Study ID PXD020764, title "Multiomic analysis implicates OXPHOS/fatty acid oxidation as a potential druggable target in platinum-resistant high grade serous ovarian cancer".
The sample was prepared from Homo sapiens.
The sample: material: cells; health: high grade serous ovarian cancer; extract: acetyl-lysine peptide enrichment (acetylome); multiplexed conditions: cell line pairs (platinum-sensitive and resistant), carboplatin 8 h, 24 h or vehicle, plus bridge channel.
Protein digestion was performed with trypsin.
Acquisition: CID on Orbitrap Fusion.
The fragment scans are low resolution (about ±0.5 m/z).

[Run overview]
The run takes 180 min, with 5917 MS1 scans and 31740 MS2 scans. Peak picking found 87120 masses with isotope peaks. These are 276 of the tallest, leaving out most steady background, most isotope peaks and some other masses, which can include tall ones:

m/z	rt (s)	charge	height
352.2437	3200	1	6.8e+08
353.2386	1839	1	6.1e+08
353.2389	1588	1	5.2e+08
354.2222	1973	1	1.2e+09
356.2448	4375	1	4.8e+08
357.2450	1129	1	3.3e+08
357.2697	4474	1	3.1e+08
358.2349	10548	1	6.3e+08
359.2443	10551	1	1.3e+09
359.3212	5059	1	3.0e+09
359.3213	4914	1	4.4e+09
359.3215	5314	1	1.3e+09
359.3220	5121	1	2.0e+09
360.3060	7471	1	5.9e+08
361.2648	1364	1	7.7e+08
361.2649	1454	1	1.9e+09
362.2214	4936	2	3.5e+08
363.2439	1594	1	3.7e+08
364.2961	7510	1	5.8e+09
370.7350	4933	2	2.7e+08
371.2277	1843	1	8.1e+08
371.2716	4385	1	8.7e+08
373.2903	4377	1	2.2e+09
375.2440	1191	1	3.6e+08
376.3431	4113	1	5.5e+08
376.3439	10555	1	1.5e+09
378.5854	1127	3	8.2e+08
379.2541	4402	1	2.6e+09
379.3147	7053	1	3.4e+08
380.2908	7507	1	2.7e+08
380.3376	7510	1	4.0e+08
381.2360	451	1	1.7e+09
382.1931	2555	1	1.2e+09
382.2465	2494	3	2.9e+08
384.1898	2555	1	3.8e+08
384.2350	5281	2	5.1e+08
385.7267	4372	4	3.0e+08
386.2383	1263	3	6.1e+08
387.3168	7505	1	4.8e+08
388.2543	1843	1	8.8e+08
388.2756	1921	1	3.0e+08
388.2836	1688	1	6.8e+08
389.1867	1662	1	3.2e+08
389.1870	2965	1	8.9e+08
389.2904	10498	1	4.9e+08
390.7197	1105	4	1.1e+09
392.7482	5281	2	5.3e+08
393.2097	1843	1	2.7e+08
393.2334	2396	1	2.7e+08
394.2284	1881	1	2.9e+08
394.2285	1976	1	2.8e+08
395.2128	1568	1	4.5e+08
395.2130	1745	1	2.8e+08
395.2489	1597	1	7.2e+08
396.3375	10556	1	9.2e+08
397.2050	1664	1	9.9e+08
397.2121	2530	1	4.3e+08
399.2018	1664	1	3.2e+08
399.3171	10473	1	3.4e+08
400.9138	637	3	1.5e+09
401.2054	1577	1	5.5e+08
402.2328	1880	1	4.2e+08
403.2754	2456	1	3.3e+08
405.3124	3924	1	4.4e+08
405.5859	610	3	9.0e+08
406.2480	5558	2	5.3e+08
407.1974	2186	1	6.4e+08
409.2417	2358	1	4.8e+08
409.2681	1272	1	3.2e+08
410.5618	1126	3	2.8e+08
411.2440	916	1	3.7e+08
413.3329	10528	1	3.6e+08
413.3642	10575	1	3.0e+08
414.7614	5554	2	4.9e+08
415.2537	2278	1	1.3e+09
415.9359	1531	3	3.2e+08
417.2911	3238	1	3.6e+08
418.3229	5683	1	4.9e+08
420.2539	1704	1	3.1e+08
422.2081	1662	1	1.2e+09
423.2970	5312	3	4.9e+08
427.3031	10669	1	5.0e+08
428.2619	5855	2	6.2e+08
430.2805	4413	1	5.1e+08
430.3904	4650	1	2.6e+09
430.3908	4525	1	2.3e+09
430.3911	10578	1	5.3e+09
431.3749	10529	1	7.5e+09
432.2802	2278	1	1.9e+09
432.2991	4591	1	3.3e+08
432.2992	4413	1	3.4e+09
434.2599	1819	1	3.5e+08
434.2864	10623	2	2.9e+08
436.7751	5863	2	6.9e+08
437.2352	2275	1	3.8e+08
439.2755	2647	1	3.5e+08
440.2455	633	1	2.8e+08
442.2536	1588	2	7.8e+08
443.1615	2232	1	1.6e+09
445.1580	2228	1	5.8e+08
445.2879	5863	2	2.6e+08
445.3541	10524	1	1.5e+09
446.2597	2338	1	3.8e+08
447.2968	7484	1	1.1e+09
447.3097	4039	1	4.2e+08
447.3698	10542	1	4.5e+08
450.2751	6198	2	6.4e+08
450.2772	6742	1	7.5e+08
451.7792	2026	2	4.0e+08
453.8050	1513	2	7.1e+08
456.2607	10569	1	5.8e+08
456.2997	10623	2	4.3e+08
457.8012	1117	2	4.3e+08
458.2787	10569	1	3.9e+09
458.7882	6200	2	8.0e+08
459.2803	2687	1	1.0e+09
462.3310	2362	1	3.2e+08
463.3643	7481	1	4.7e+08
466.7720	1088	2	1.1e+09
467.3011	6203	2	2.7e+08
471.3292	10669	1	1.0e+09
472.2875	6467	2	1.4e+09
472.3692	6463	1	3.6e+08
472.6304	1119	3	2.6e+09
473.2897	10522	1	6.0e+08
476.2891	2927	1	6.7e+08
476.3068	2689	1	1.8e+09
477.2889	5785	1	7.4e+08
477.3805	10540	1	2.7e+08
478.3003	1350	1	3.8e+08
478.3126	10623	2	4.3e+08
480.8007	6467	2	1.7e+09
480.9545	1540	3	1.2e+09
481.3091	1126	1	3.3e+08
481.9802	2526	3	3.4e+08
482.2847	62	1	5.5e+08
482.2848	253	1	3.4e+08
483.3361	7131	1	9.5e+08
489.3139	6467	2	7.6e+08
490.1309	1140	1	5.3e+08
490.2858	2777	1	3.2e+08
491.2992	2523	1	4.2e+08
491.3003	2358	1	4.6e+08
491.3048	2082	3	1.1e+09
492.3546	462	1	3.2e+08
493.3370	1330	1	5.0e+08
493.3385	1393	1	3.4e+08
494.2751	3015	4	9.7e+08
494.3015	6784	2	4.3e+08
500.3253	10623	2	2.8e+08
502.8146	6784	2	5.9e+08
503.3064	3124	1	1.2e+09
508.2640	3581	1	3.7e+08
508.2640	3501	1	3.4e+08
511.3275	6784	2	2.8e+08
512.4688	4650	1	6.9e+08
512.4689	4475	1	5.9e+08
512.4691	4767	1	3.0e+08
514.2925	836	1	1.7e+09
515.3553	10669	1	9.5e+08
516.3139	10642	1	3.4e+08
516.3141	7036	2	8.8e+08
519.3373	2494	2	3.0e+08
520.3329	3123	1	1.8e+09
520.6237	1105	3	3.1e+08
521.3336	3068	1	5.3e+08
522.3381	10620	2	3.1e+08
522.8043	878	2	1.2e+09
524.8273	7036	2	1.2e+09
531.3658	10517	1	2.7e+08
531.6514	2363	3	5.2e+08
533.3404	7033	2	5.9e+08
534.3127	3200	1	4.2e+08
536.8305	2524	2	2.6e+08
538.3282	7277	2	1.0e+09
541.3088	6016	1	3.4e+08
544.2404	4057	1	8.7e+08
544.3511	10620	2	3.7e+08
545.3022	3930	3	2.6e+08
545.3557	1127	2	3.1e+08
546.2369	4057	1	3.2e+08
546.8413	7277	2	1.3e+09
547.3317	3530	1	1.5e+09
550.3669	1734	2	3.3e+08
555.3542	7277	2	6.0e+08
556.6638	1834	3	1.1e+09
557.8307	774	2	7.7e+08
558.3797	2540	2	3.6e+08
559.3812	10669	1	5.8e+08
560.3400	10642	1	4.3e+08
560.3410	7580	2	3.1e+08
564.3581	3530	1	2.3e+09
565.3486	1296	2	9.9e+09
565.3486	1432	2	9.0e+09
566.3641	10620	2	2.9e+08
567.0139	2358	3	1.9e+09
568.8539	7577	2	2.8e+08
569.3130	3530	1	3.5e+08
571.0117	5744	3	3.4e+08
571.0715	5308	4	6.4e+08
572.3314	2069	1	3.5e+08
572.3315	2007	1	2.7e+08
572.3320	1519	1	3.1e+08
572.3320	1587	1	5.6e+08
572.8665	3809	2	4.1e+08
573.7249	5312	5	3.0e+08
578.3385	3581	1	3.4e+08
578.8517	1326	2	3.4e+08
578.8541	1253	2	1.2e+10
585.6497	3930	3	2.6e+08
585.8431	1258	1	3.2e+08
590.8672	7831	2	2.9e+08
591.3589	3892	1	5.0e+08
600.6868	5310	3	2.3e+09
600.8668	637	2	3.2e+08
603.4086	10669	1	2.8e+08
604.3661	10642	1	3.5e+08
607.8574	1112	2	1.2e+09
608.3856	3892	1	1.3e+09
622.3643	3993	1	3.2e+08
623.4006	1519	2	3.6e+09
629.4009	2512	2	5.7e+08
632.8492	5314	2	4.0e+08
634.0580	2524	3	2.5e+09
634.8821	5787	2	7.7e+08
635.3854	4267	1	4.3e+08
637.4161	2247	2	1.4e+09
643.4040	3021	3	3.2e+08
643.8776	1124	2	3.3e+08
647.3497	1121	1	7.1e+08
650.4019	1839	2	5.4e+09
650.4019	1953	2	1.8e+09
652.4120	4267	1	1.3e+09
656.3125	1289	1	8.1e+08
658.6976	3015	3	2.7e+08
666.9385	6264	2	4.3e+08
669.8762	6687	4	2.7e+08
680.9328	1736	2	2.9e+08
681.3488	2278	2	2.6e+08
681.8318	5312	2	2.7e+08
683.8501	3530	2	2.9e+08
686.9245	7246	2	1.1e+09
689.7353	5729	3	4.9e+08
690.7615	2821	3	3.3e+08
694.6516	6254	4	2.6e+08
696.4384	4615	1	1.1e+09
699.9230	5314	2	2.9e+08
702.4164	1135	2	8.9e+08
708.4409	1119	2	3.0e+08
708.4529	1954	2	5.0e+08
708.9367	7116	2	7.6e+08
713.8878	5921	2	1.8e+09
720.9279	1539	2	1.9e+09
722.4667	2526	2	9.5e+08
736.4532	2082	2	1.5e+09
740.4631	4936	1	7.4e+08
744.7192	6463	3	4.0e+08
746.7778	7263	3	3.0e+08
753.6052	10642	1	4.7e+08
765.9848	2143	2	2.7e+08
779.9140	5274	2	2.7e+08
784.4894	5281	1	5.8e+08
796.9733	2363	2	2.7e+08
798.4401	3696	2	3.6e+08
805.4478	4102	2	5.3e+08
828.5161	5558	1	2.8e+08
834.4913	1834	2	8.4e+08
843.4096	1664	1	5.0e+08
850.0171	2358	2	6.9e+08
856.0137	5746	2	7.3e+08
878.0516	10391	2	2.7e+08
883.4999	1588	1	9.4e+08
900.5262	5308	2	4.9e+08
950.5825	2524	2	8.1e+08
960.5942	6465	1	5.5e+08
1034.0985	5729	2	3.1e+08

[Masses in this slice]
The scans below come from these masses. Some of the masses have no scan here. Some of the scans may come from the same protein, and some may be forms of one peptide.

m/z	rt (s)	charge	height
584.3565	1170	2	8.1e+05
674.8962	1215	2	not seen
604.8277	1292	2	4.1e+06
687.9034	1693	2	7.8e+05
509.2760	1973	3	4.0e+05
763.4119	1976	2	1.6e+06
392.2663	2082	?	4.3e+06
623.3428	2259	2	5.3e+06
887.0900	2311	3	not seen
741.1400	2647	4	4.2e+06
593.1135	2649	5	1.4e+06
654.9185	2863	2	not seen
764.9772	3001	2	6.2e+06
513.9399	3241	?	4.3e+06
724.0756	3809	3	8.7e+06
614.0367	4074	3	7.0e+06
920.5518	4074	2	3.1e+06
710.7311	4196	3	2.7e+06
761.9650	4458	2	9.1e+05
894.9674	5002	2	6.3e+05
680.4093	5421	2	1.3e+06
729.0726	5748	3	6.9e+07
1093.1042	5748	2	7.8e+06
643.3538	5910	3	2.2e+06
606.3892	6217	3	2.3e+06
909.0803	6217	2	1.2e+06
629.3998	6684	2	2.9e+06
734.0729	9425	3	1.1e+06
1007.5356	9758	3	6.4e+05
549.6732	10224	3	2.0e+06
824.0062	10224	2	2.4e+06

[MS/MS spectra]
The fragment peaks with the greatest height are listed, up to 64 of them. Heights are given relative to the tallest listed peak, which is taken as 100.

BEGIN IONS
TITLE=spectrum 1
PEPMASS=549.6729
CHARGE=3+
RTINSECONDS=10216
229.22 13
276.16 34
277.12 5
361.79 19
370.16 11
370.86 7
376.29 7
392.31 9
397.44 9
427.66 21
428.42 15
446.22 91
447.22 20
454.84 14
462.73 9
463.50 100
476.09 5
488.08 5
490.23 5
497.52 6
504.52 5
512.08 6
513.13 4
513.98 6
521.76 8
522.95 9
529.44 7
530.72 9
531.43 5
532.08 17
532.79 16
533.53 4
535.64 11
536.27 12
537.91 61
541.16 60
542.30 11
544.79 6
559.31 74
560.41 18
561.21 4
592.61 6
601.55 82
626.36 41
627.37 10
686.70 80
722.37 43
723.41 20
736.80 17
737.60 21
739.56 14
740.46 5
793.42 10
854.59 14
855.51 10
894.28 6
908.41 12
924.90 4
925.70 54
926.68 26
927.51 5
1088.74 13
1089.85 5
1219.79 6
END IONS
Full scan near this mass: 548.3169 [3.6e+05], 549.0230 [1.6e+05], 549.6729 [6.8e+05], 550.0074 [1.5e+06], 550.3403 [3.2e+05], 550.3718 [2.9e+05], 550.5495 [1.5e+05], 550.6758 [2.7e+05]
Candidates:
- [+229.1629]-ILGLLDAYLK[+42.0106]TR (0.99)
Protein: Elongation factor 1-gamma (EEF1G, P26641)
Peak assignments: 276.16 y(2), 446.22 y(3), 559.31 y(4), 722.37 y(5), 361.79 y(5)^2+, 793.42 y(6), 397.44 y(6)^2+, 908.41 y(7), 454.84 y(7)^2+, 626.36 b(4), 739.56 b(5), 854.59 b(6), 427.66 b(6)^2+, 925.70 b(7), 463.50 b(7)^2+, 1088.74 b(8), 544.79 b(8)^2+, 601.55 b(9)^2+, 686.70 b(10)^2+, 736.80 b(11)^2+, 447.22 y(3) isotope, 560.41 y(4) isotope, 627.37 b(4) isotope, 723.41 y(5) isotope, 740.46 b(5) isotope, 926.68 b(7) isotope, 1089.85 b(8) isotope

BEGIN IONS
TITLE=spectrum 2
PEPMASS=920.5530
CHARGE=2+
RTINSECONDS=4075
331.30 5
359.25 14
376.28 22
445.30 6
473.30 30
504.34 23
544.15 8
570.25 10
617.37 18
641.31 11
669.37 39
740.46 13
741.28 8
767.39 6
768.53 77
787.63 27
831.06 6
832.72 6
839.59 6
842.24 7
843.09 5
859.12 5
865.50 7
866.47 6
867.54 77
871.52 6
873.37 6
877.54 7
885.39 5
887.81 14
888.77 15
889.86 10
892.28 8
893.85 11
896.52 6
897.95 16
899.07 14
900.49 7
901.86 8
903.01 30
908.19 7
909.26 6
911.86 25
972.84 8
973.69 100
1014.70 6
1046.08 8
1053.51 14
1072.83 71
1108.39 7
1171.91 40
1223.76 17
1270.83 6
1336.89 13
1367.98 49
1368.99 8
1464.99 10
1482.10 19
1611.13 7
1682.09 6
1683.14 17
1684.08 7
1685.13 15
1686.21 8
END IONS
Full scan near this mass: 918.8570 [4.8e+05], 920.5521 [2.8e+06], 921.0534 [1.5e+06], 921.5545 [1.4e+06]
Candidates:
- [+229.1629]-ENPVVVGEK[+42.0106]IQK[+229.1629] (0.99)
Protein: AN1-type zinc finger protein 6 (ZFAND6, Q6FIF0)
Peak assignments: 376.28 y(1), 504.34 y(2), 617.37 y(3), 787.63 y(4), 973.69 y(6), 1072.83 y(7), 1171.91 y(8), 1270.83 y(9), 1367.98 y(10), 1482.10 y(11), 359.25 b(1), 473.30 b(2), 570.25 b(3), 669.37 b(4), 768.53 b(5), 867.54 b(6), 1053.51 b(8), 1223.76 b(9), 1336.89 b(10), 331.30 a(1), 445.30 a(2), 641.31 a(4), 740.46 a(5), 839.59 a(6), 896.52 a(7), 1464.99 b(11) or y(11)-17, 911.86 p-18^2+, 1368.99 y(10) isotope

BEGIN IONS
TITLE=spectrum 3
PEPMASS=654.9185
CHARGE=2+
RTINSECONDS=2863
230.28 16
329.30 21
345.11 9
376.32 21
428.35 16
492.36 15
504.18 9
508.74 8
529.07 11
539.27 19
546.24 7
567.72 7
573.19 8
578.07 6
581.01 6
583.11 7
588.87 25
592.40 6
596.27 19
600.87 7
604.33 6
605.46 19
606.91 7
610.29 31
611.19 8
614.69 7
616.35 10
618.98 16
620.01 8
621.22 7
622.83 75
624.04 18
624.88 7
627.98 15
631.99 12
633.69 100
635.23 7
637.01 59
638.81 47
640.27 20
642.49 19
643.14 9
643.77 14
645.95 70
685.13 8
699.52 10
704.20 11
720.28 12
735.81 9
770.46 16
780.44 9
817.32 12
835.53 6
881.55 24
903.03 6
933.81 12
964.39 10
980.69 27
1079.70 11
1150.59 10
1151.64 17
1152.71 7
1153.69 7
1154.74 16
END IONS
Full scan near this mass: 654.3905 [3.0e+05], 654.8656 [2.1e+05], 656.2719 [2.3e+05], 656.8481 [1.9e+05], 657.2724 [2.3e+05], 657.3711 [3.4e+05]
Candidates:
- [+229.1629]-VVTK[+42.0106]AYK[+229.1629] (0.99)
Protein: Vacuolar protein sorting-associated protein 72 homolog (VPS72, Q15906)
Peak assignments: 376.32 y(1), 539.27 y(2), 610.29 y(3), 780.44 y(4), 881.55 y(5), 980.69 y(6), 329.30 b(1), 428.35 b(2), 699.52 b(4), 770.46 b(5), 592.40 y(3)-18, 645.95 p-18^2+, 611.19 y(3) isotope

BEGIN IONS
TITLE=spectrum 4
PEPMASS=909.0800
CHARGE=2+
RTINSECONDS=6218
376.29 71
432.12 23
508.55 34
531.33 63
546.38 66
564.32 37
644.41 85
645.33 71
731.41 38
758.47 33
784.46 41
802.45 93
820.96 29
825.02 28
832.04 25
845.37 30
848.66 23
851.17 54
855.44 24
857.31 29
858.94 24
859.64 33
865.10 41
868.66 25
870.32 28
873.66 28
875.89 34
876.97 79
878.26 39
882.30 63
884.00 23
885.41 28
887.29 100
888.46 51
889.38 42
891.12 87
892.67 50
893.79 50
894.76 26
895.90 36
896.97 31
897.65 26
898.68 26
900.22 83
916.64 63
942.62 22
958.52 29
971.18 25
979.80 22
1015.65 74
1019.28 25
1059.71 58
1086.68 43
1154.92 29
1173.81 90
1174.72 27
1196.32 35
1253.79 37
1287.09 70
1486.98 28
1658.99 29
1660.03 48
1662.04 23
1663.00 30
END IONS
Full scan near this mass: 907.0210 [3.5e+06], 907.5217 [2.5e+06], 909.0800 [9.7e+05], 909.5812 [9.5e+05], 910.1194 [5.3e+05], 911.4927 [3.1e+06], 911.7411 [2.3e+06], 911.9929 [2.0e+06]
Candidates:
- [+229.1629]-TTVISAVGTIVK[+42.0106]K[+229.1629] (0.99)
Protein: SAP30-binding protein (SAP30BP, Q9UHR5)
Peak assignments: 376.29 y(1), 546.38 y(2), 758.47 y(4), 859.64 y(5), 916.64 y(6), 1015.65 y(7), 508.55 y(7)^2+, 1086.68 y(8), 1173.81 y(9), 1486.98 y(12), 432.12 b(2), 531.33 b(3), 644.41 b(4), 731.41 b(5), 802.45 b(6), 958.52 b(8), 1059.71 b(9), 898.68 y(6)-18, 784.46 b(6)-18, 1253.79 b(11)-18, 900.22 p-18^2+, 1174.72 y(9) isotope

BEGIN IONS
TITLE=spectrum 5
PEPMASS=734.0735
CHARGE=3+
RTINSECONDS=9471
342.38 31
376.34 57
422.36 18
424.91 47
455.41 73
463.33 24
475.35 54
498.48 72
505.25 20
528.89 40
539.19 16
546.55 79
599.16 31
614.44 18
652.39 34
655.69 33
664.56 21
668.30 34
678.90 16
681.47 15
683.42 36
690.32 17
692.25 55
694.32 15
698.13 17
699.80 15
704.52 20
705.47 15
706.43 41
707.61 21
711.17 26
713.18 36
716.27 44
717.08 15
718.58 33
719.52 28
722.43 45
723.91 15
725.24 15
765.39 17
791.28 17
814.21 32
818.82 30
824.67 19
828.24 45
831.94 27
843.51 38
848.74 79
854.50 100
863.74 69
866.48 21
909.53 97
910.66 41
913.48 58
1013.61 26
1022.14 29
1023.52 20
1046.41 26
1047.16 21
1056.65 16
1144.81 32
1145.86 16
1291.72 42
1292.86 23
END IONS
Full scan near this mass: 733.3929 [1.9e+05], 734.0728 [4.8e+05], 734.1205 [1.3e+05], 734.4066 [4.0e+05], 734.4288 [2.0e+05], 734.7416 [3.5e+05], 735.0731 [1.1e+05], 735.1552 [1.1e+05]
Candidates:
- [+229.1629]-GFAFITFMFPEHAVK[+229.1629] (0.99)
Protein: Probable RNA-binding protein 19 (RBM19, Q9Y4C8)
Peak assignments: 376.34 y(1), 475.35 y(2), 546.55 y(3), 683.42 y(4), 342.38 y(4)^2+, 909.53 y(6), 455.41 y(6)^2+, 1056.65 y(7), 528.89 y(7)^2+, 668.30 y(9)^2+, 718.58 y(10)^2+, 848.74 y(12)^2+, 505.25 b(3), 652.39 b(4), 765.39 b(5), 866.48 b(6), 1013.61 b(7), 1291.72 b(9), 828.24 b(12)^2+, 863.74 b(13)^2+, 498.48 b(7)-18^2+, 910.66 y(6) isotope, 1292.86 b(9) isotope

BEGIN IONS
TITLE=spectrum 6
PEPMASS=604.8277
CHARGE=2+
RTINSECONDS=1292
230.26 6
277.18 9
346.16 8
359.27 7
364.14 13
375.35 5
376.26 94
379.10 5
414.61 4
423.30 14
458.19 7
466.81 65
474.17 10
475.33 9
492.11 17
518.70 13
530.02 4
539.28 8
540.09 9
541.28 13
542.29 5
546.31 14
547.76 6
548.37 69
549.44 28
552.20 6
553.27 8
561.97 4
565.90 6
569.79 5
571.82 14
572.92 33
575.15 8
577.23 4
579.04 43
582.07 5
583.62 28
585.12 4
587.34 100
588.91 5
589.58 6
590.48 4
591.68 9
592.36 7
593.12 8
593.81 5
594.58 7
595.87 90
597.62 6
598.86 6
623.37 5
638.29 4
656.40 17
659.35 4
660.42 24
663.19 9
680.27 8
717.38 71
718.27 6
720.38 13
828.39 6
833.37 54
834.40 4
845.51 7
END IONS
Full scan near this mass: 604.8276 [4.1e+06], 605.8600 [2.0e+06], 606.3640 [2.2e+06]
Candidates:
- [+42.0106]-AYSQGGGK[+42.0106]K[+229.1629] (0.99)
Protein: Histone deacetylase 2 (HDAC2, Q92769)
Peak assignments: 376.26 y(1), 546.31 y(2), 660.42 y(4), 717.38 y(5), 845.51 y(6), 423.30 y(6)^2+, 466.81 y(7)^2+, 548.37 y(8)^2+, 277.18 b(2), 364.14 b(3), 492.11 b(4), 663.19 b(7), 833.37 b(8), 828.39 y(6)-17, 346.16 b(3)-18, 474.17 b(4)-18, 595.87 p-18^2+, 718.27 y(5) isotope, 834.40 b(8) isotope

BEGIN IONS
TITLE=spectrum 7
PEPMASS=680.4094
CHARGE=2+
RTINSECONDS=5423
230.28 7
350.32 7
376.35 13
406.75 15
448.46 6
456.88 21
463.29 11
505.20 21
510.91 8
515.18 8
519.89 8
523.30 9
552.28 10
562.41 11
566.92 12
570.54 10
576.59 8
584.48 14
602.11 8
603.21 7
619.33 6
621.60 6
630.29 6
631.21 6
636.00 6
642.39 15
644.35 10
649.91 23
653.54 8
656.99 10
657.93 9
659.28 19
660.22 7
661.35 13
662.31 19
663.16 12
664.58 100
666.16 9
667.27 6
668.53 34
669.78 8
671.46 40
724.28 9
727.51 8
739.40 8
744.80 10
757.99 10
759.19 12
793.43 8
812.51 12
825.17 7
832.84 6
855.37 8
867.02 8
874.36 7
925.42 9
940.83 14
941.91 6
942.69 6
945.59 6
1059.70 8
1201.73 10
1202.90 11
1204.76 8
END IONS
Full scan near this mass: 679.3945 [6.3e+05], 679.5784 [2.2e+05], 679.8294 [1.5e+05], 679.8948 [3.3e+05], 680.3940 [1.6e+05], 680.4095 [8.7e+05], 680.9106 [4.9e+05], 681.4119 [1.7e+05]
Candidates:
- [+229.1629]-ANHFLILFR (0.99)
Protein: Calmodulin-regulated spectrin-associated protein 3 (CAMSAP3, Q9P1Y5)
Peak assignments: 661.35 y(5), 945.59 y(7), 1059.70 y(8), 552.28 b(3), 812.51 b(5), 406.75 b(5)^2+, 925.42 b(6), 463.29 b(6)^2+, 519.89 b(7)^2+, 644.35 y(5)-17, 671.46 p-18^2+

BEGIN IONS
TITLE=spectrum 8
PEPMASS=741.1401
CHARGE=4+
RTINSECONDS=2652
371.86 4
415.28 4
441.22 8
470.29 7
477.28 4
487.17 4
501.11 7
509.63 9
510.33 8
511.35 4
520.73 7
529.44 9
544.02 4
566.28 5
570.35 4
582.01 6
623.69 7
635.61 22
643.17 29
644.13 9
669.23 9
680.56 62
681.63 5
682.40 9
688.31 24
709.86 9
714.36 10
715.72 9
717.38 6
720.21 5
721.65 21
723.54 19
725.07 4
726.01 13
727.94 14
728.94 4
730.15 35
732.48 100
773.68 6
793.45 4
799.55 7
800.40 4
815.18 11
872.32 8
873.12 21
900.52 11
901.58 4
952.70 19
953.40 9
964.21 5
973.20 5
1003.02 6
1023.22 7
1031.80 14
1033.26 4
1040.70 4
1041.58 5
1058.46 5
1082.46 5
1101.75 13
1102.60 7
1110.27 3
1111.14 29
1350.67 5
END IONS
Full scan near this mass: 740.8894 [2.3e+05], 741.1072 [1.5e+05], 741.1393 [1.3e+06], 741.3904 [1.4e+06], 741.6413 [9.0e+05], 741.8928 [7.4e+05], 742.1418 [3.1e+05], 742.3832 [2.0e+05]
Candidates:
- [+229.1629]-ANNNVGTGTC[+57.0215]DK[+42.0106]VNNIHPAVHTK[+229.1629] (0.99)
Protein: Lysine-specific demethylase 6A (KDM6A, O15550)
Peak assignments: 477.28 y(2), 680.56 y(10)^2+, 730.15 y(11)^2+, 815.18 y(12)^2+, 952.70 y(14)^2+, 635.61 y(14)^3+, 1003.02 y(15)^2+, 669.23 y(15)^3+, 1031.80 y(16)^2+, 688.31 y(16)^3+, 415.28 b(2), 529.44 b(3), 643.17 b(4), 799.55 b(6), 900.52 b(7), 1058.46 b(9), 1101.75 y(18)-18^2+, 714.36 a(5), 644.13 b(4) isotope, 800.40 b(6) isotope, 901.58 b(7) isotope

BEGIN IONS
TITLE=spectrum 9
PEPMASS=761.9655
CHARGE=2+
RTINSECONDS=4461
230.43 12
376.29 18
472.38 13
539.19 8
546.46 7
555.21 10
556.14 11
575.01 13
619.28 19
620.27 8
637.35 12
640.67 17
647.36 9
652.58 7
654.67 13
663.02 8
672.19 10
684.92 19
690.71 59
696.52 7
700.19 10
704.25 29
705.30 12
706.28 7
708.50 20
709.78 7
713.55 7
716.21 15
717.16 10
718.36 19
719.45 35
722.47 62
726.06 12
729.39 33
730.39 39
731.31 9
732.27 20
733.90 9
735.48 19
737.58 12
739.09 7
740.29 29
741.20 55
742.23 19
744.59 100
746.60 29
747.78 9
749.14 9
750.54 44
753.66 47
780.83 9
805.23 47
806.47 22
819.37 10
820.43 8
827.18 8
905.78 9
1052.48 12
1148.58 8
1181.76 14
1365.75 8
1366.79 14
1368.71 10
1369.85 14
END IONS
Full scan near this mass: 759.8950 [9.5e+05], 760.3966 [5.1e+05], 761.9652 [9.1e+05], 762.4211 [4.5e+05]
Candidates:
- [+229.1629]-IEFVTGTK[+42.0106]K[+229.1629] (0.90)
Protein: SAP30-binding protein (SAP30BP, Q9UHR5)
Peak assignments: 376.29 y(1), 546.46 y(2), 647.36 y(3), 704.25 y(4), 805.23 y(5), 472.38 b(2), 619.28 b(3), 718.36 b(4), 819.37 b(5), 620.27 b(3) isotope, 705.30 y(4) isotope

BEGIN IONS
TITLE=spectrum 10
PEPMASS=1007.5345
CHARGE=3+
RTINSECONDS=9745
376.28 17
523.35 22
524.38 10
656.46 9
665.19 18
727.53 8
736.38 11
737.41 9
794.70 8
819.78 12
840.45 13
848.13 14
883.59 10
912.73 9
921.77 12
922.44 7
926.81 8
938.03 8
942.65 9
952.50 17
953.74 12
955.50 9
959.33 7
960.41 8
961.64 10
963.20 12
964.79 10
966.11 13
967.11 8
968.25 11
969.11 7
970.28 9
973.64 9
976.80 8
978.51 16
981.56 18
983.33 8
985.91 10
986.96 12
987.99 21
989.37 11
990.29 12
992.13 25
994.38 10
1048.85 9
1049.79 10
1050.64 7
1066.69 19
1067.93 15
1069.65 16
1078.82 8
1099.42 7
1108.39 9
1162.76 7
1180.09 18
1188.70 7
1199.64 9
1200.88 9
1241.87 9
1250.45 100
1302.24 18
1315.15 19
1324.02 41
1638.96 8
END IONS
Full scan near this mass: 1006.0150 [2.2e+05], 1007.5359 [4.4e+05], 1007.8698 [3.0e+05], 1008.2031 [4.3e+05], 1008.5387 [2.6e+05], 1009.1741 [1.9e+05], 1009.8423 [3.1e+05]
Candidates:
- [+229.1629]-QALNNLQSTFSGFGFINSENVFK[+229.1629] (0.99)
Protein: Replication factor C subunit 2 (RFC2, P35250)
Peak assignments: 376.28 y(1), 523.35 y(2), 736.38 y(4), 952.50 y(6), 1066.69 y(7), 794.70 y(12)^2+, 656.46 b(4), 883.59 b(6), 1199.64 b(9), 819.78 b(13)^2+, 848.13 b(14)^2+, 921.77 b(15)^2+, 978.51 b(16)^2+, 1078.82 b(18)^2+, 1162.76 y(8)-17, 1324.02 y(22)-17^2+, 1069.65 y(17)^2+ or b(18)-18^2+

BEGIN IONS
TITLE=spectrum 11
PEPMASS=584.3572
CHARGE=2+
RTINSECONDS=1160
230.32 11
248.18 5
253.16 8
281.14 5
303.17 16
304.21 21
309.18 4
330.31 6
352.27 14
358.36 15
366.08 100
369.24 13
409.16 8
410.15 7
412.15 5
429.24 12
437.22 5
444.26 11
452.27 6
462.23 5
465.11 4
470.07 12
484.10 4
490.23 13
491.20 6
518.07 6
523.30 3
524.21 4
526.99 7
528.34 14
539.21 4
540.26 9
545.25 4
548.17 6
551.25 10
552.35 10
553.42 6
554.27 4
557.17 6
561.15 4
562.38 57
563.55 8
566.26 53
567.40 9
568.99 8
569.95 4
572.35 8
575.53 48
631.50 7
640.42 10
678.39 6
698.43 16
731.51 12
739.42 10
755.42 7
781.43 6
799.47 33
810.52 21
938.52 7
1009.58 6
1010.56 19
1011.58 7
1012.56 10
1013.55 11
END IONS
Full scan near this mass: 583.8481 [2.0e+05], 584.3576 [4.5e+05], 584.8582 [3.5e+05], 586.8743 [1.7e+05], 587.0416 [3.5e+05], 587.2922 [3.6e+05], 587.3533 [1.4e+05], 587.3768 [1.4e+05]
Candidates:
- [+229.1629]-QAVK[+42.0106]TPPR (0.99)
Protein: Bromodomain-containing protein 8 (BRD8, Q9H0E9)
Peak assignments: 369.24 y(3), 640.42 y(5), 739.42 y(6), 810.52 y(7), 358.36 b(1), 429.24 b(2), 528.34 b(3), 698.43 b(4), 799.47 b(5), 352.27 y(3)-17, 452.27 y(4)-18, 412.15 b(2)-17, 781.43 b(5)-18, 330.31 a(1), 575.53 p-18^2+

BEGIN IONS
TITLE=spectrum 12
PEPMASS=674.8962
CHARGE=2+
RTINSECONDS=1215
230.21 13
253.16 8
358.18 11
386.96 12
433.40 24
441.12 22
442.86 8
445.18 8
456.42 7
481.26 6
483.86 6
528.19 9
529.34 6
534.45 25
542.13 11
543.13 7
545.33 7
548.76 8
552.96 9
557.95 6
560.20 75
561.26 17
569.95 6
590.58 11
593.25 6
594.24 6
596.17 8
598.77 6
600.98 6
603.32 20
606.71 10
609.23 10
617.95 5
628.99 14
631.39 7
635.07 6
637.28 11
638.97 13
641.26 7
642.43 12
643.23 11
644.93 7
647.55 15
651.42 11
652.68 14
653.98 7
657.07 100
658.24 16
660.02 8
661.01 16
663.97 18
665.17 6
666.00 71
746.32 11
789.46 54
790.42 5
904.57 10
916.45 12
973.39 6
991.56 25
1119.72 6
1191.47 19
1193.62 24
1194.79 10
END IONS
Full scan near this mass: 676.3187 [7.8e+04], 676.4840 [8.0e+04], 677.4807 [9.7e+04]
Candidates:
- [+229.1629]-QSDSVK[+42.0106]GK[+229.1629] (0.99)
Protein: Small EDRK-rich factor 2 (SERF2, P84101)
Peak assignments: 433.40 y(2), 603.32 y(3), 789.46 y(5), 904.57 y(6), 991.56 y(7), 358.18 b(1), 445.18 b(2), 560.20 b(3), 746.32 b(5), 916.45 b(6), 973.39 b(7), 666.00 p-18^2+, 561.26 b(3) isotope, 790.42 y(5) isotope

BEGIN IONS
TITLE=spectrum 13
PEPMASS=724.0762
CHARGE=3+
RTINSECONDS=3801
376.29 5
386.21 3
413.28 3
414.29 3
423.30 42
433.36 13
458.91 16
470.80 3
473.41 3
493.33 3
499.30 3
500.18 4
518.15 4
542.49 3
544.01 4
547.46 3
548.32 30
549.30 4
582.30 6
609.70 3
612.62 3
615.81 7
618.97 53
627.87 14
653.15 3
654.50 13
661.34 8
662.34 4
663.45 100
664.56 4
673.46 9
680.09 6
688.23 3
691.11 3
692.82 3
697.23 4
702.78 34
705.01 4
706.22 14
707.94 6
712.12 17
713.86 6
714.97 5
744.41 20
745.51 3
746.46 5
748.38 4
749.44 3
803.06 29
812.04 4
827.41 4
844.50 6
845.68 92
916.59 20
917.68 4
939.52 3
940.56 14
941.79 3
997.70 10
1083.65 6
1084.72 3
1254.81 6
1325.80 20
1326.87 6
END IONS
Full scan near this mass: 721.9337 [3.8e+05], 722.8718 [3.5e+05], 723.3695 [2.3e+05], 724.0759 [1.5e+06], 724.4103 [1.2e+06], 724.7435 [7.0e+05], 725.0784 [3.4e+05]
Candidates:
- [+229.1629]-SGVAEAPVGSK[+42.0106]APSIDGK[+229.1629] (0.99)
Protein: Bromodomain-containing protein 8 (BRD8, Q9H0E9)
Peak assignments: 376.29 y(1), 433.36 y(2), 548.32 y(3), 661.34 y(4), 748.38 y(5), 845.68 y(6), 423.30 y(6)^2+, 916.59 y(7), 458.91 y(7)^2+, 615.81 y(10)^2+, 473.41 b(3), 673.46 b(5), 744.41 b(6), 940.56 b(8), 997.70 b(9), 499.30 b(9)^2+, 1254.81 b(11), 627.87 b(11)^2+, 1325.80 b(12), 663.45 b(12)^2+, 712.12 b(13)^2+, 812.04 b(15)^2+, 654.50 b(12)-18^2+, 803.06 b(15)-18^2+, 618.97 y(17)^3+ or b(11)-18^2+, 549.30 y(3) isotope, 662.34 y(4) isotope, 745.51 b(6) isotope, 917.68 y(7) isotope, 1326.87 b(12) isotope

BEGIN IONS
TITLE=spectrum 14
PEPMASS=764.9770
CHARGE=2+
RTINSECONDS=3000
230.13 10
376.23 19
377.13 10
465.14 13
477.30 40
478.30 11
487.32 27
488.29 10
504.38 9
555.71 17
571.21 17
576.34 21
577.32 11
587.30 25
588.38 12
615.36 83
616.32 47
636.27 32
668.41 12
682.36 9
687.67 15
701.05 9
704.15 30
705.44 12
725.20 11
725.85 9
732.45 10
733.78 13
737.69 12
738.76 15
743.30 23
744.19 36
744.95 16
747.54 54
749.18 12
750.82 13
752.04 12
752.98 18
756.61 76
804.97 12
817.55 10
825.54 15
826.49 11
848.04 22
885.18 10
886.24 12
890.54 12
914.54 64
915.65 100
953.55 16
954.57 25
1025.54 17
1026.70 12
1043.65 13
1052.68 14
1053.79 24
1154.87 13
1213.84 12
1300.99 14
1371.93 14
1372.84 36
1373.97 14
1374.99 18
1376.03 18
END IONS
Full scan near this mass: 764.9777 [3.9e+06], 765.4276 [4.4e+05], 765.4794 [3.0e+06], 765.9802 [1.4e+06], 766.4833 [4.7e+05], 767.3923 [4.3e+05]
Candidates:
- [+229.1629]-SK[+42.0106]QPLQVTK[+229.1629] (0.99)
Protein: Microspherule protein 1 (MCRS1, Q96EZ8)
Peak assignments: 376.23 y(1), 477.30 y(2), 576.34 y(3), 817.55 y(5), 914.54 y(6), 487.32 b(2), 615.36 b(3), 825.54 b(5), 953.55 b(6), 1052.68 b(7), 1025.54 y(7)-17, 587.30 a(3), 478.30 y(2) isotope, 488.29 b(2) isotope, 577.32 y(3) isotope, 1026.70 y(7)-17 isotope

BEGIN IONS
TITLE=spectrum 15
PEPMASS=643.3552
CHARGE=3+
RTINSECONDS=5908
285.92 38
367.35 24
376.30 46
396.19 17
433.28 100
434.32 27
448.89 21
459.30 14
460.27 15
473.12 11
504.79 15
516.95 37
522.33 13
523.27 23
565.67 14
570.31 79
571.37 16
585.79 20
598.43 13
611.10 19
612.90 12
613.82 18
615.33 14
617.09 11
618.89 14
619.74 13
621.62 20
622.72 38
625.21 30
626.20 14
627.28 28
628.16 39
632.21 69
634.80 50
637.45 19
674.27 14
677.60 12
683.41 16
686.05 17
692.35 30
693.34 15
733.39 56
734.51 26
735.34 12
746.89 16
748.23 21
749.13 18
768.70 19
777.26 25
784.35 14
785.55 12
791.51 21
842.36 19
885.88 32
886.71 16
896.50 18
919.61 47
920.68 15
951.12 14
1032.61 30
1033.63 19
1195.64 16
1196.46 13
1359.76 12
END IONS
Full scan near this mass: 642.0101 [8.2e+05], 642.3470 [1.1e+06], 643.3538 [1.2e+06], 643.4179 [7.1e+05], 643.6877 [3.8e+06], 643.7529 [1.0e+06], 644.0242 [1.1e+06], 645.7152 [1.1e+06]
Candidates:
- [+229.1629]-EWFVQLYYHGK[+229.1629] (0.99)
Protein: Lysophosphatidic acid phosphatase type 6 (ACP6, Q9NPH0)
Peak assignments: 376.30 y(1), 433.28 y(2), 570.31 y(3), 285.92 y(3)^2+, 733.39 y(4), 367.35 y(4)^2+, 896.50 y(5), 448.89 y(5)^2+, 618.89 y(8)^2+, 791.51 b(4), 919.61 b(5), 460.27 b(5)^2+, 1032.61 b(6), 516.95 b(6)^2+, 1195.64 b(7), 598.43 b(7)^2+, 674.27 b(3)-18, 692.35 b(3) or y(9)^2+, 637.45 p-18^3+, 434.32 y(2) isotope, 571.37 y(3) isotope, 734.51 y(4) isotope, 920.68 b(5) isotope, 1033.63 b(6) isotope, 1196.46 b(7) isotope

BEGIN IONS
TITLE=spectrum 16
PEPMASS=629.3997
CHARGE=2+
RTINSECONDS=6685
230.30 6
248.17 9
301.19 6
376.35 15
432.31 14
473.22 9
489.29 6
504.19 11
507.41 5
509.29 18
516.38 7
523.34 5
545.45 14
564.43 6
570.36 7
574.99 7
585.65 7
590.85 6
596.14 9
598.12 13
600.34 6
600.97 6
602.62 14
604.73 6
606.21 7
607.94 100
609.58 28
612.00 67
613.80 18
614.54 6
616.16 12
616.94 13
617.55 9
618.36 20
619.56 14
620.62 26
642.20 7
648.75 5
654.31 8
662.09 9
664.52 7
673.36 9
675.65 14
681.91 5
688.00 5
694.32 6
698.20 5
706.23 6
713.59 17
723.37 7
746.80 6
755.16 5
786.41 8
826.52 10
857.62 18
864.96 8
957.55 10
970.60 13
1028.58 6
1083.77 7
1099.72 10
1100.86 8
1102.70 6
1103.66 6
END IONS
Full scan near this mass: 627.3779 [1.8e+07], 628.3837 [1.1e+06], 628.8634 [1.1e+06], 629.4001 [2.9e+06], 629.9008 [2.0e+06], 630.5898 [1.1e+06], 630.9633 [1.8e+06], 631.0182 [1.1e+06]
Candidates:
- [+229.1629]-AMIAGLALLR (0.99)
Protein: eEF1A lysine and N-terminal methyltransferase (METTL13, Q8N6R0)
Peak assignments: 713.59 y(7), 826.52 y(8), 957.55 y(9), 301.19 b(1), 432.31 b(2), 545.45 b(3), 616.16 b(4), 673.36 b(5), 786.41 b(6), 857.62 b(7), 970.60 b(8), 1083.77 b(9), 620.62 p-18^2+

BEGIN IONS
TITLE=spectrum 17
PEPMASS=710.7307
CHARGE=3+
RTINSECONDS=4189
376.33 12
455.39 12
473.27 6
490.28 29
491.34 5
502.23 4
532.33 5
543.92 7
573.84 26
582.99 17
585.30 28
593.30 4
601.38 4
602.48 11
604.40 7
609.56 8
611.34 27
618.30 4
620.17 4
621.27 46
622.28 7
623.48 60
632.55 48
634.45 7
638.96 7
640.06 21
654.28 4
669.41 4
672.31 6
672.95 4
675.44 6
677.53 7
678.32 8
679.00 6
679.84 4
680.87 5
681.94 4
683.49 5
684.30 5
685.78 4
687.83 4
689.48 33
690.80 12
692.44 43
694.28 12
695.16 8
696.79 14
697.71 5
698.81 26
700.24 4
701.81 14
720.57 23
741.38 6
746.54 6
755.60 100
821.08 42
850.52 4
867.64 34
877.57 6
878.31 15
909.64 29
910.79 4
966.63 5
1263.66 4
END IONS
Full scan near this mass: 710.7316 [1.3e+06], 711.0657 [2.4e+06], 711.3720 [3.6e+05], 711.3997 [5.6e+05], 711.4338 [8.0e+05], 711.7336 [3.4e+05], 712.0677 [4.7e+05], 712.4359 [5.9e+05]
Candidates:
- [+229.1629]-HVGK[+42.0106]TDPGTVFVMNK[+229.1629] (0.99)
Protein: Large ribosomal subunit protein mL39 (MRPL39, Q9NYK5)
Peak assignments: 376.33 y(1), 490.28 y(2), 621.27 y(3), 720.57 y(4), 867.64 y(5), 966.63 y(6), 611.34 y(9)^2+, 909.64 b(6), 455.39 b(6)^2+, 532.33 b(8)^2+, 582.99 b(9)^2+, 1263.66 b(10), 632.55 b(10)^2+, 755.60 b(12)^2+, 821.08 b(13)^2+, 878.31 b(14)^2+, 604.40 y(3)-17, 850.52 y(5)-17, 602.48 y(9)-18^2+, 675.44 b(4)-18, 573.84 b(9)-18^2+, 623.48 b(10)-18^2+, 491.34 y(2) isotope, 622.28 y(3) isotope, 910.79 b(6) isotope

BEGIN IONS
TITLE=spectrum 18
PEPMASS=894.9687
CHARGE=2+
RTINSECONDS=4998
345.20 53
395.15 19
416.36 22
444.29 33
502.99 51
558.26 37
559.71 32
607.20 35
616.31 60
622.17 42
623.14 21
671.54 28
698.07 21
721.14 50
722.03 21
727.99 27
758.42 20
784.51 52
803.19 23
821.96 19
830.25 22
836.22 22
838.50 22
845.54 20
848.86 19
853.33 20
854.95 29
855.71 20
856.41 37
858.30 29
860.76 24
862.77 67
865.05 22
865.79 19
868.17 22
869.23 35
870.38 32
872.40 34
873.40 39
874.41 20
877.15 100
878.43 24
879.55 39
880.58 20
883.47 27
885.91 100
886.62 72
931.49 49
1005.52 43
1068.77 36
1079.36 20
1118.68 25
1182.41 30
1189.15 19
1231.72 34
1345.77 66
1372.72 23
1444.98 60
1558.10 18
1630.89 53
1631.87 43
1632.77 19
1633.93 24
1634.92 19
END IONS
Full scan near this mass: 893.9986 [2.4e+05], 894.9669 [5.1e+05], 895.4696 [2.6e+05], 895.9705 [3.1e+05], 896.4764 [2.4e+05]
Candidates:
- [+229.1629]-DVYNHFLLYYGR (0.99)
Protein: Transcription elongation factor SPT6 (SUPT6H, Q7KZ85)
Peak assignments: 395.15 y(3), 558.26 y(4), 671.54 y(5), 784.51 y(6), 931.49 y(7), 1068.77 y(8), 1345.77 y(10), 345.20 b(1), 444.29 b(2), 1005.52 b(6), 1118.68 b(7), 1231.72 b(8), 616.31 b(8)^2+, 698.07 b(9)^2+, 416.36 a(2), 885.91 p-18^2+

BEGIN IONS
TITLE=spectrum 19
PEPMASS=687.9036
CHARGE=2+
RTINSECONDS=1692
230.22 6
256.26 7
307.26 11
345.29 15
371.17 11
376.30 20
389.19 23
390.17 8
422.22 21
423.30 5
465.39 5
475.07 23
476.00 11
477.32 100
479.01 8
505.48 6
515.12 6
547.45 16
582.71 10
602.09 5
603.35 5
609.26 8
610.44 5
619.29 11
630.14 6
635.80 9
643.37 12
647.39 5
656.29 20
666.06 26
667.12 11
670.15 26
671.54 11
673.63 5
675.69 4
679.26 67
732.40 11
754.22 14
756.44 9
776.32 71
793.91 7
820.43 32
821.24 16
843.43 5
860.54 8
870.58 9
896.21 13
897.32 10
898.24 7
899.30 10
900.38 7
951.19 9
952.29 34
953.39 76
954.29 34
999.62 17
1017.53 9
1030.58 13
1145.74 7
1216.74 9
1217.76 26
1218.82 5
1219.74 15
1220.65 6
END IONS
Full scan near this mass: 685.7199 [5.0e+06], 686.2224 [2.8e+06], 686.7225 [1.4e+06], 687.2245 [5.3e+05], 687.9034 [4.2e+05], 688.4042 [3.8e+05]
Candidates:
- [+229.1629]-DK[+42.0106]QLNEK[+229.1629] (0.99)
Protein: ADP-ribose glycohydrolase MACROD1 (MACROD1, Q9BQ69)
Peak assignments: 376.30 y(1), 505.48 y(2), 619.29 y(3), 732.40 y(4), 860.54 y(5), 1030.58 y(6), 345.29 b(1), 515.12 b(2), 643.37 b(3), 756.44 b(4), 870.58 b(5), 999.62 b(6), 843.43 y(5)-17, 679.26 p-18^2+

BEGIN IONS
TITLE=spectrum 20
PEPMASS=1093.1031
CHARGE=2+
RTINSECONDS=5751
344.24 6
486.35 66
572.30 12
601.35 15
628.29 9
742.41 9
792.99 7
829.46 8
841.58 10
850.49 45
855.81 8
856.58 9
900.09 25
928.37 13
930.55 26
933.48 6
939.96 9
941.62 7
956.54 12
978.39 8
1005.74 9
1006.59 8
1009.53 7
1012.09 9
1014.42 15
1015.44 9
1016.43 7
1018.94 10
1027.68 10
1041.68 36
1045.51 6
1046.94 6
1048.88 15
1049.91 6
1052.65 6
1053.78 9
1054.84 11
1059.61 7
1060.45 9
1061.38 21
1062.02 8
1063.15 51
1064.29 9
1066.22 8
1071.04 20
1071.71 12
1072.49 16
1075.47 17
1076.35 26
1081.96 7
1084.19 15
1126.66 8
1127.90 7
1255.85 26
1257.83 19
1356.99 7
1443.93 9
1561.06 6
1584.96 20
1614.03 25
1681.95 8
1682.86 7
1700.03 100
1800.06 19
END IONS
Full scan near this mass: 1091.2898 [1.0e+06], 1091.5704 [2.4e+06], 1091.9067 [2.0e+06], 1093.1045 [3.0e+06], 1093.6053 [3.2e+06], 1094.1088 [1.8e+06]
Candidates:
- [+229.1629]-RGEK[+42.0106]GEVVETVEDVIVR (0.99)
Protein: Bromodomain-containing protein 8 (BRD8, Q9H0E9)
Peak assignments: 486.35 y(4), 601.35 y(5), 829.46 y(7), 930.55 y(8), 1059.61 y(9), 1257.83 y(11), 1443.93 y(13), 1614.03 y(14), 1800.06 y(16), 572.30 b(3), 742.41 b(4), 928.37 b(6), 1027.68 b(7), 1126.66 b(8), 1255.85 b(9), 1356.99 b(10), 1584.96 b(12), 792.99 b(12)^2+, 1700.03 b(13), 850.49 b(13)^2+, 900.09 b(14)^2+, 1041.68 y(9)-18, 1009.53 b(7)-18, 1681.95 b(13)-18, 1084.19 p-18^2+

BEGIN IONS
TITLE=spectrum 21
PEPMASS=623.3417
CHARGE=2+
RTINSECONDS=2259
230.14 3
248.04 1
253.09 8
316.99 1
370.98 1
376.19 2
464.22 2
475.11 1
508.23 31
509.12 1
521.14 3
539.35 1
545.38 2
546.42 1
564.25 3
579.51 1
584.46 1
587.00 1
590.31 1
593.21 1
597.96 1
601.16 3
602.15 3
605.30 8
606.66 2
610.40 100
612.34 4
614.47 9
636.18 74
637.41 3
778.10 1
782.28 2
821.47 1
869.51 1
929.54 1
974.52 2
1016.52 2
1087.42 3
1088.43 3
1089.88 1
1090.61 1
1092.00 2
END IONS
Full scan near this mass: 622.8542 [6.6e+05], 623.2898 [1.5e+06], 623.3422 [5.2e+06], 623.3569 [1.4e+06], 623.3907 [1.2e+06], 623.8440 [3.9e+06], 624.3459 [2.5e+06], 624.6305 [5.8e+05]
Candidates:
- [+229.1629]-SFGDPAK[+42.0106]PR (0.95)
Protein: Probable RNA-binding protein 19 (RBM19, Q9Y4C8)
Peak assignments: 610.40 y(5), 521.14 b(3), 636.18 b(4), 974.52 b(7), 614.47 p-18^2+

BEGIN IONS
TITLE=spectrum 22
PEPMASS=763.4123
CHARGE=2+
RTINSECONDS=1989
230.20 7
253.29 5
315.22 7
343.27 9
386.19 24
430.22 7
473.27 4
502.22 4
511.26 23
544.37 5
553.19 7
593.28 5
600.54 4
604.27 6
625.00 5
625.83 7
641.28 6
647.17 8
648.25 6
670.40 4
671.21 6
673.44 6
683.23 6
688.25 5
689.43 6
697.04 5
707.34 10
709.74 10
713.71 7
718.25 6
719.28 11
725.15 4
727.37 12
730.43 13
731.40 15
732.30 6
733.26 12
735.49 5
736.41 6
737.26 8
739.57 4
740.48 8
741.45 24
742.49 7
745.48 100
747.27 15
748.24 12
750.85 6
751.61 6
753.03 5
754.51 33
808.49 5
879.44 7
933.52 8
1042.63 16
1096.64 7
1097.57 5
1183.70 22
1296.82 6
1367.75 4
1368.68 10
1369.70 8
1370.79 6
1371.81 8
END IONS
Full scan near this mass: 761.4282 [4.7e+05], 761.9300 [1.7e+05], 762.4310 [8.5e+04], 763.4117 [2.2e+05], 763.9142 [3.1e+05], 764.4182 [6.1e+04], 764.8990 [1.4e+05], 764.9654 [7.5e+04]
Candidates:
- [+229.1629]-LSYNTASNK[+42.0106]TR (0.99)
Protein: Large ribosomal subunit protein eL34 (RPL34, P49207)
Peak assignments: 718.25 y(6), 933.52 y(8), 1096.64 y(9), 1183.70 y(10), 343.27 b(1), 430.22 b(2), 593.28 b(3), 707.34 b(4), 808.49 b(5), 879.44 b(6), 689.43 b(4)-18, 754.51 p-18^2+, 1097.57 y(9) isotope

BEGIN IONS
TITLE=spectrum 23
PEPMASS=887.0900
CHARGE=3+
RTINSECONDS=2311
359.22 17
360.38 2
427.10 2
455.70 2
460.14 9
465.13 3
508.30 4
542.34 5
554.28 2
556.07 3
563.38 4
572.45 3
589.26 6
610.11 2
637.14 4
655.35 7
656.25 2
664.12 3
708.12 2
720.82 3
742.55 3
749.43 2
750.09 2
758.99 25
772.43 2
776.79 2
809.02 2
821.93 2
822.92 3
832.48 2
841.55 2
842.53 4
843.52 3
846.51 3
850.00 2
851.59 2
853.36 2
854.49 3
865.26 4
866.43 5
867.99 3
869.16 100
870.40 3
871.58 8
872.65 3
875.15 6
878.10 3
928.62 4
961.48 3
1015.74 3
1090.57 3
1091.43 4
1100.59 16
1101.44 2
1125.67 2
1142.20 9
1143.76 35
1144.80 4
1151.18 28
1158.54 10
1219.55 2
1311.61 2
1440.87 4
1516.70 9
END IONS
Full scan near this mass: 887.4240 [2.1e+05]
Candidates:
- [+229.1629]-AAK[+42.0106]LSEGSQPAEEEEDQETPSR (0.99)
Protein: Apoptotic chromatin condensation inducer in the nucleus (ACIN1, Q9UKV3)
Peak assignments: 359.22 y(3), 460.14 y(4), 589.26 y(5), 832.48 y(7), 961.48 y(8), 1090.57 y(9), 1219.55 y(10), 1516.70 y(13), 758.99 y(13)^2+, 822.92 y(14)^2+, 866.43 y(15)^2+, 542.34 b(3), 655.35 b(4), 742.55 b(5), 871.58 b(6), 928.62 b(7), 1015.74 b(8), 508.30 b(8)^2+, 1143.76 b(9), 1311.61 b(11), 1440.87 b(12), 850.00 b(14)^2+, 1100.59 b(18)^2+, 1151.18 b(19)^2+, 854.49 b(6)-17, 1142.20 b(19)-18^2+, 360.38 y(3) isotope, 656.25 b(4) isotope, 872.65 b(6) isotope

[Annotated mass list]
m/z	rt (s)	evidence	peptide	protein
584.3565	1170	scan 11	[+229.1629]-QAVK[+42.0106]TPPR	BRD8
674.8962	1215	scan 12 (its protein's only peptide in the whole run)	[+229.1629]-QSDSVK[+42.0106]GK[+229.1629]	SERF2 (rests on one peptide)
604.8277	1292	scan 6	[+42.0106]-AYSQGGGK[+42.0106]K[+229.1629]	HDAC2
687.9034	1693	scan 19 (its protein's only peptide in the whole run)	[+229.1629]-DK[+42.0106]QLNEK[+229.1629]	MACROD1 (rests on one peptide)
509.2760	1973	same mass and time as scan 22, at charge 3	[+229.1629]-LSYNTASNK[+42.0106]TR	RPL34
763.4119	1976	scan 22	[+229.1629]-LSYNTASNK[+42.0106]TR	RPL34
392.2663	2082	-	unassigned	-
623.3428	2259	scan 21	[+229.1629]-SFGDPAK[+42.0106]PR	RBM19
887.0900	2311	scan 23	[+229.1629]-AAK[+42.0106]LSEGSQPAEEEEDQETPSR	ACIN1
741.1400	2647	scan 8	[+229.1629]-ANNNVGTGTC[+57.0215]DK[+42.0106]VNNIHPAVHTK[+229.1629]	KDM6A
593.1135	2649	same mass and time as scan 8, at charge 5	[+229.1629]-ANNNVGTGTC[+57.0215]DK[+42.0106]VNNIHPAVHTK[+229.1629]	KDM6A
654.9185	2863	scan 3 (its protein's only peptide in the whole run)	[+229.1629]-VVTK[+42.0106]AYK[+229.1629]	VPS72 (rests on one peptide)
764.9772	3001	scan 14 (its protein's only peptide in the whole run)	[+229.1629]-SK[+42.0106]QPLQVTK[+229.1629]	MCRS1 (rests on one peptide)
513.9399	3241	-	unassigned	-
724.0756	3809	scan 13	[+229.1629]-SGVAEAPVGSK[+42.0106]APSIDGK[+229.1629]	BRD8
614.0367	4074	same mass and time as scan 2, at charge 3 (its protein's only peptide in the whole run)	[+229.1629]-ENPVVVGEK[+42.0106]IQK[+229.1629]	ZFAND6 (rests on one peptide)
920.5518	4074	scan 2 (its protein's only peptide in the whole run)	[+229.1629]-ENPVVVGEK[+42.0106]IQK[+229.1629]	ZFAND6 (rests on one peptide)
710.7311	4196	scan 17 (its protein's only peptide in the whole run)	[+229.1629]-HVGK[+42.0106]TDPGTVFVMNK[+229.1629]	MRPL39 (rests on one peptide)
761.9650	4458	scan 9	[+229.1629]-IEFVTGTK[+42.0106]K[+229.1629]	SAP30BP
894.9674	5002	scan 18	[+229.1629]-DVYNHFLLYYGR	SUPT6H
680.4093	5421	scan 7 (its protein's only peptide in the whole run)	[+229.1629]-ANHFLILFR	CAMSAP3 (rests on one peptide)
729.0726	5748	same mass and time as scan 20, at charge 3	[+229.1629]-RGEK[+42.0106]GEVVETVEDVIVR	BRD8
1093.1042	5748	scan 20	[+229.1629]-RGEK[+42.0106]GEVVETVEDVIVR	BRD8
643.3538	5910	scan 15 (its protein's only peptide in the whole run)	[+229.1629]-EWFVQLYYHGK[+229.1629]	ACP6 (rests on one peptide)
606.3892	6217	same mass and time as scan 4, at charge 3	[+229.1629]-TTVISAVGTIVK[+42.0106]K[+229.1629]	SAP30BP
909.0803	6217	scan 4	[+229.1629]-TTVISAVGTIVK[+42.0106]K[+229.1629]	SAP30BP
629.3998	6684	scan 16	[+229.1629]-AMIAGLALLR	METTL13
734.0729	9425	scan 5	[+229.1629]-GFAFITFMFPEHAVK[+229.1629]	RBM19
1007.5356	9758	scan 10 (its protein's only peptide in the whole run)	[+229.1629]-QALNNLQSTFSGFGFINSENVFK[+229.1629]	RFC2 (rests on one peptide)
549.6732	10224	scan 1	[+229.1629]-ILGLLDAYLK[+42.0106]TR	EEF1G
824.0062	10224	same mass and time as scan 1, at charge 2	[+229.1629]-ILGLLDAYLK[+42.0106]TR	EEF1G

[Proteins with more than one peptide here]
- Scans 4 and 9: 2 peptides of SAP30-binding protein (SAP30BP, Q9UHR5). These scans cover residues 221-229 and 293-305 of its 308 residues.
- Scans 5 and 21: 2 peptides of Probable RNA-binding protein 19 (RBM19, Q9Y4C8). These scans cover residues 79-87 and 444-458 of its 960 residues.
- Scans 11, 13 and 20: 3 peptides of Bromodomain-containing protein 8 (BRD8, Q9H0E9). These scans cover residues 82-98, 171-178 and 374-391 of its 1235 residues.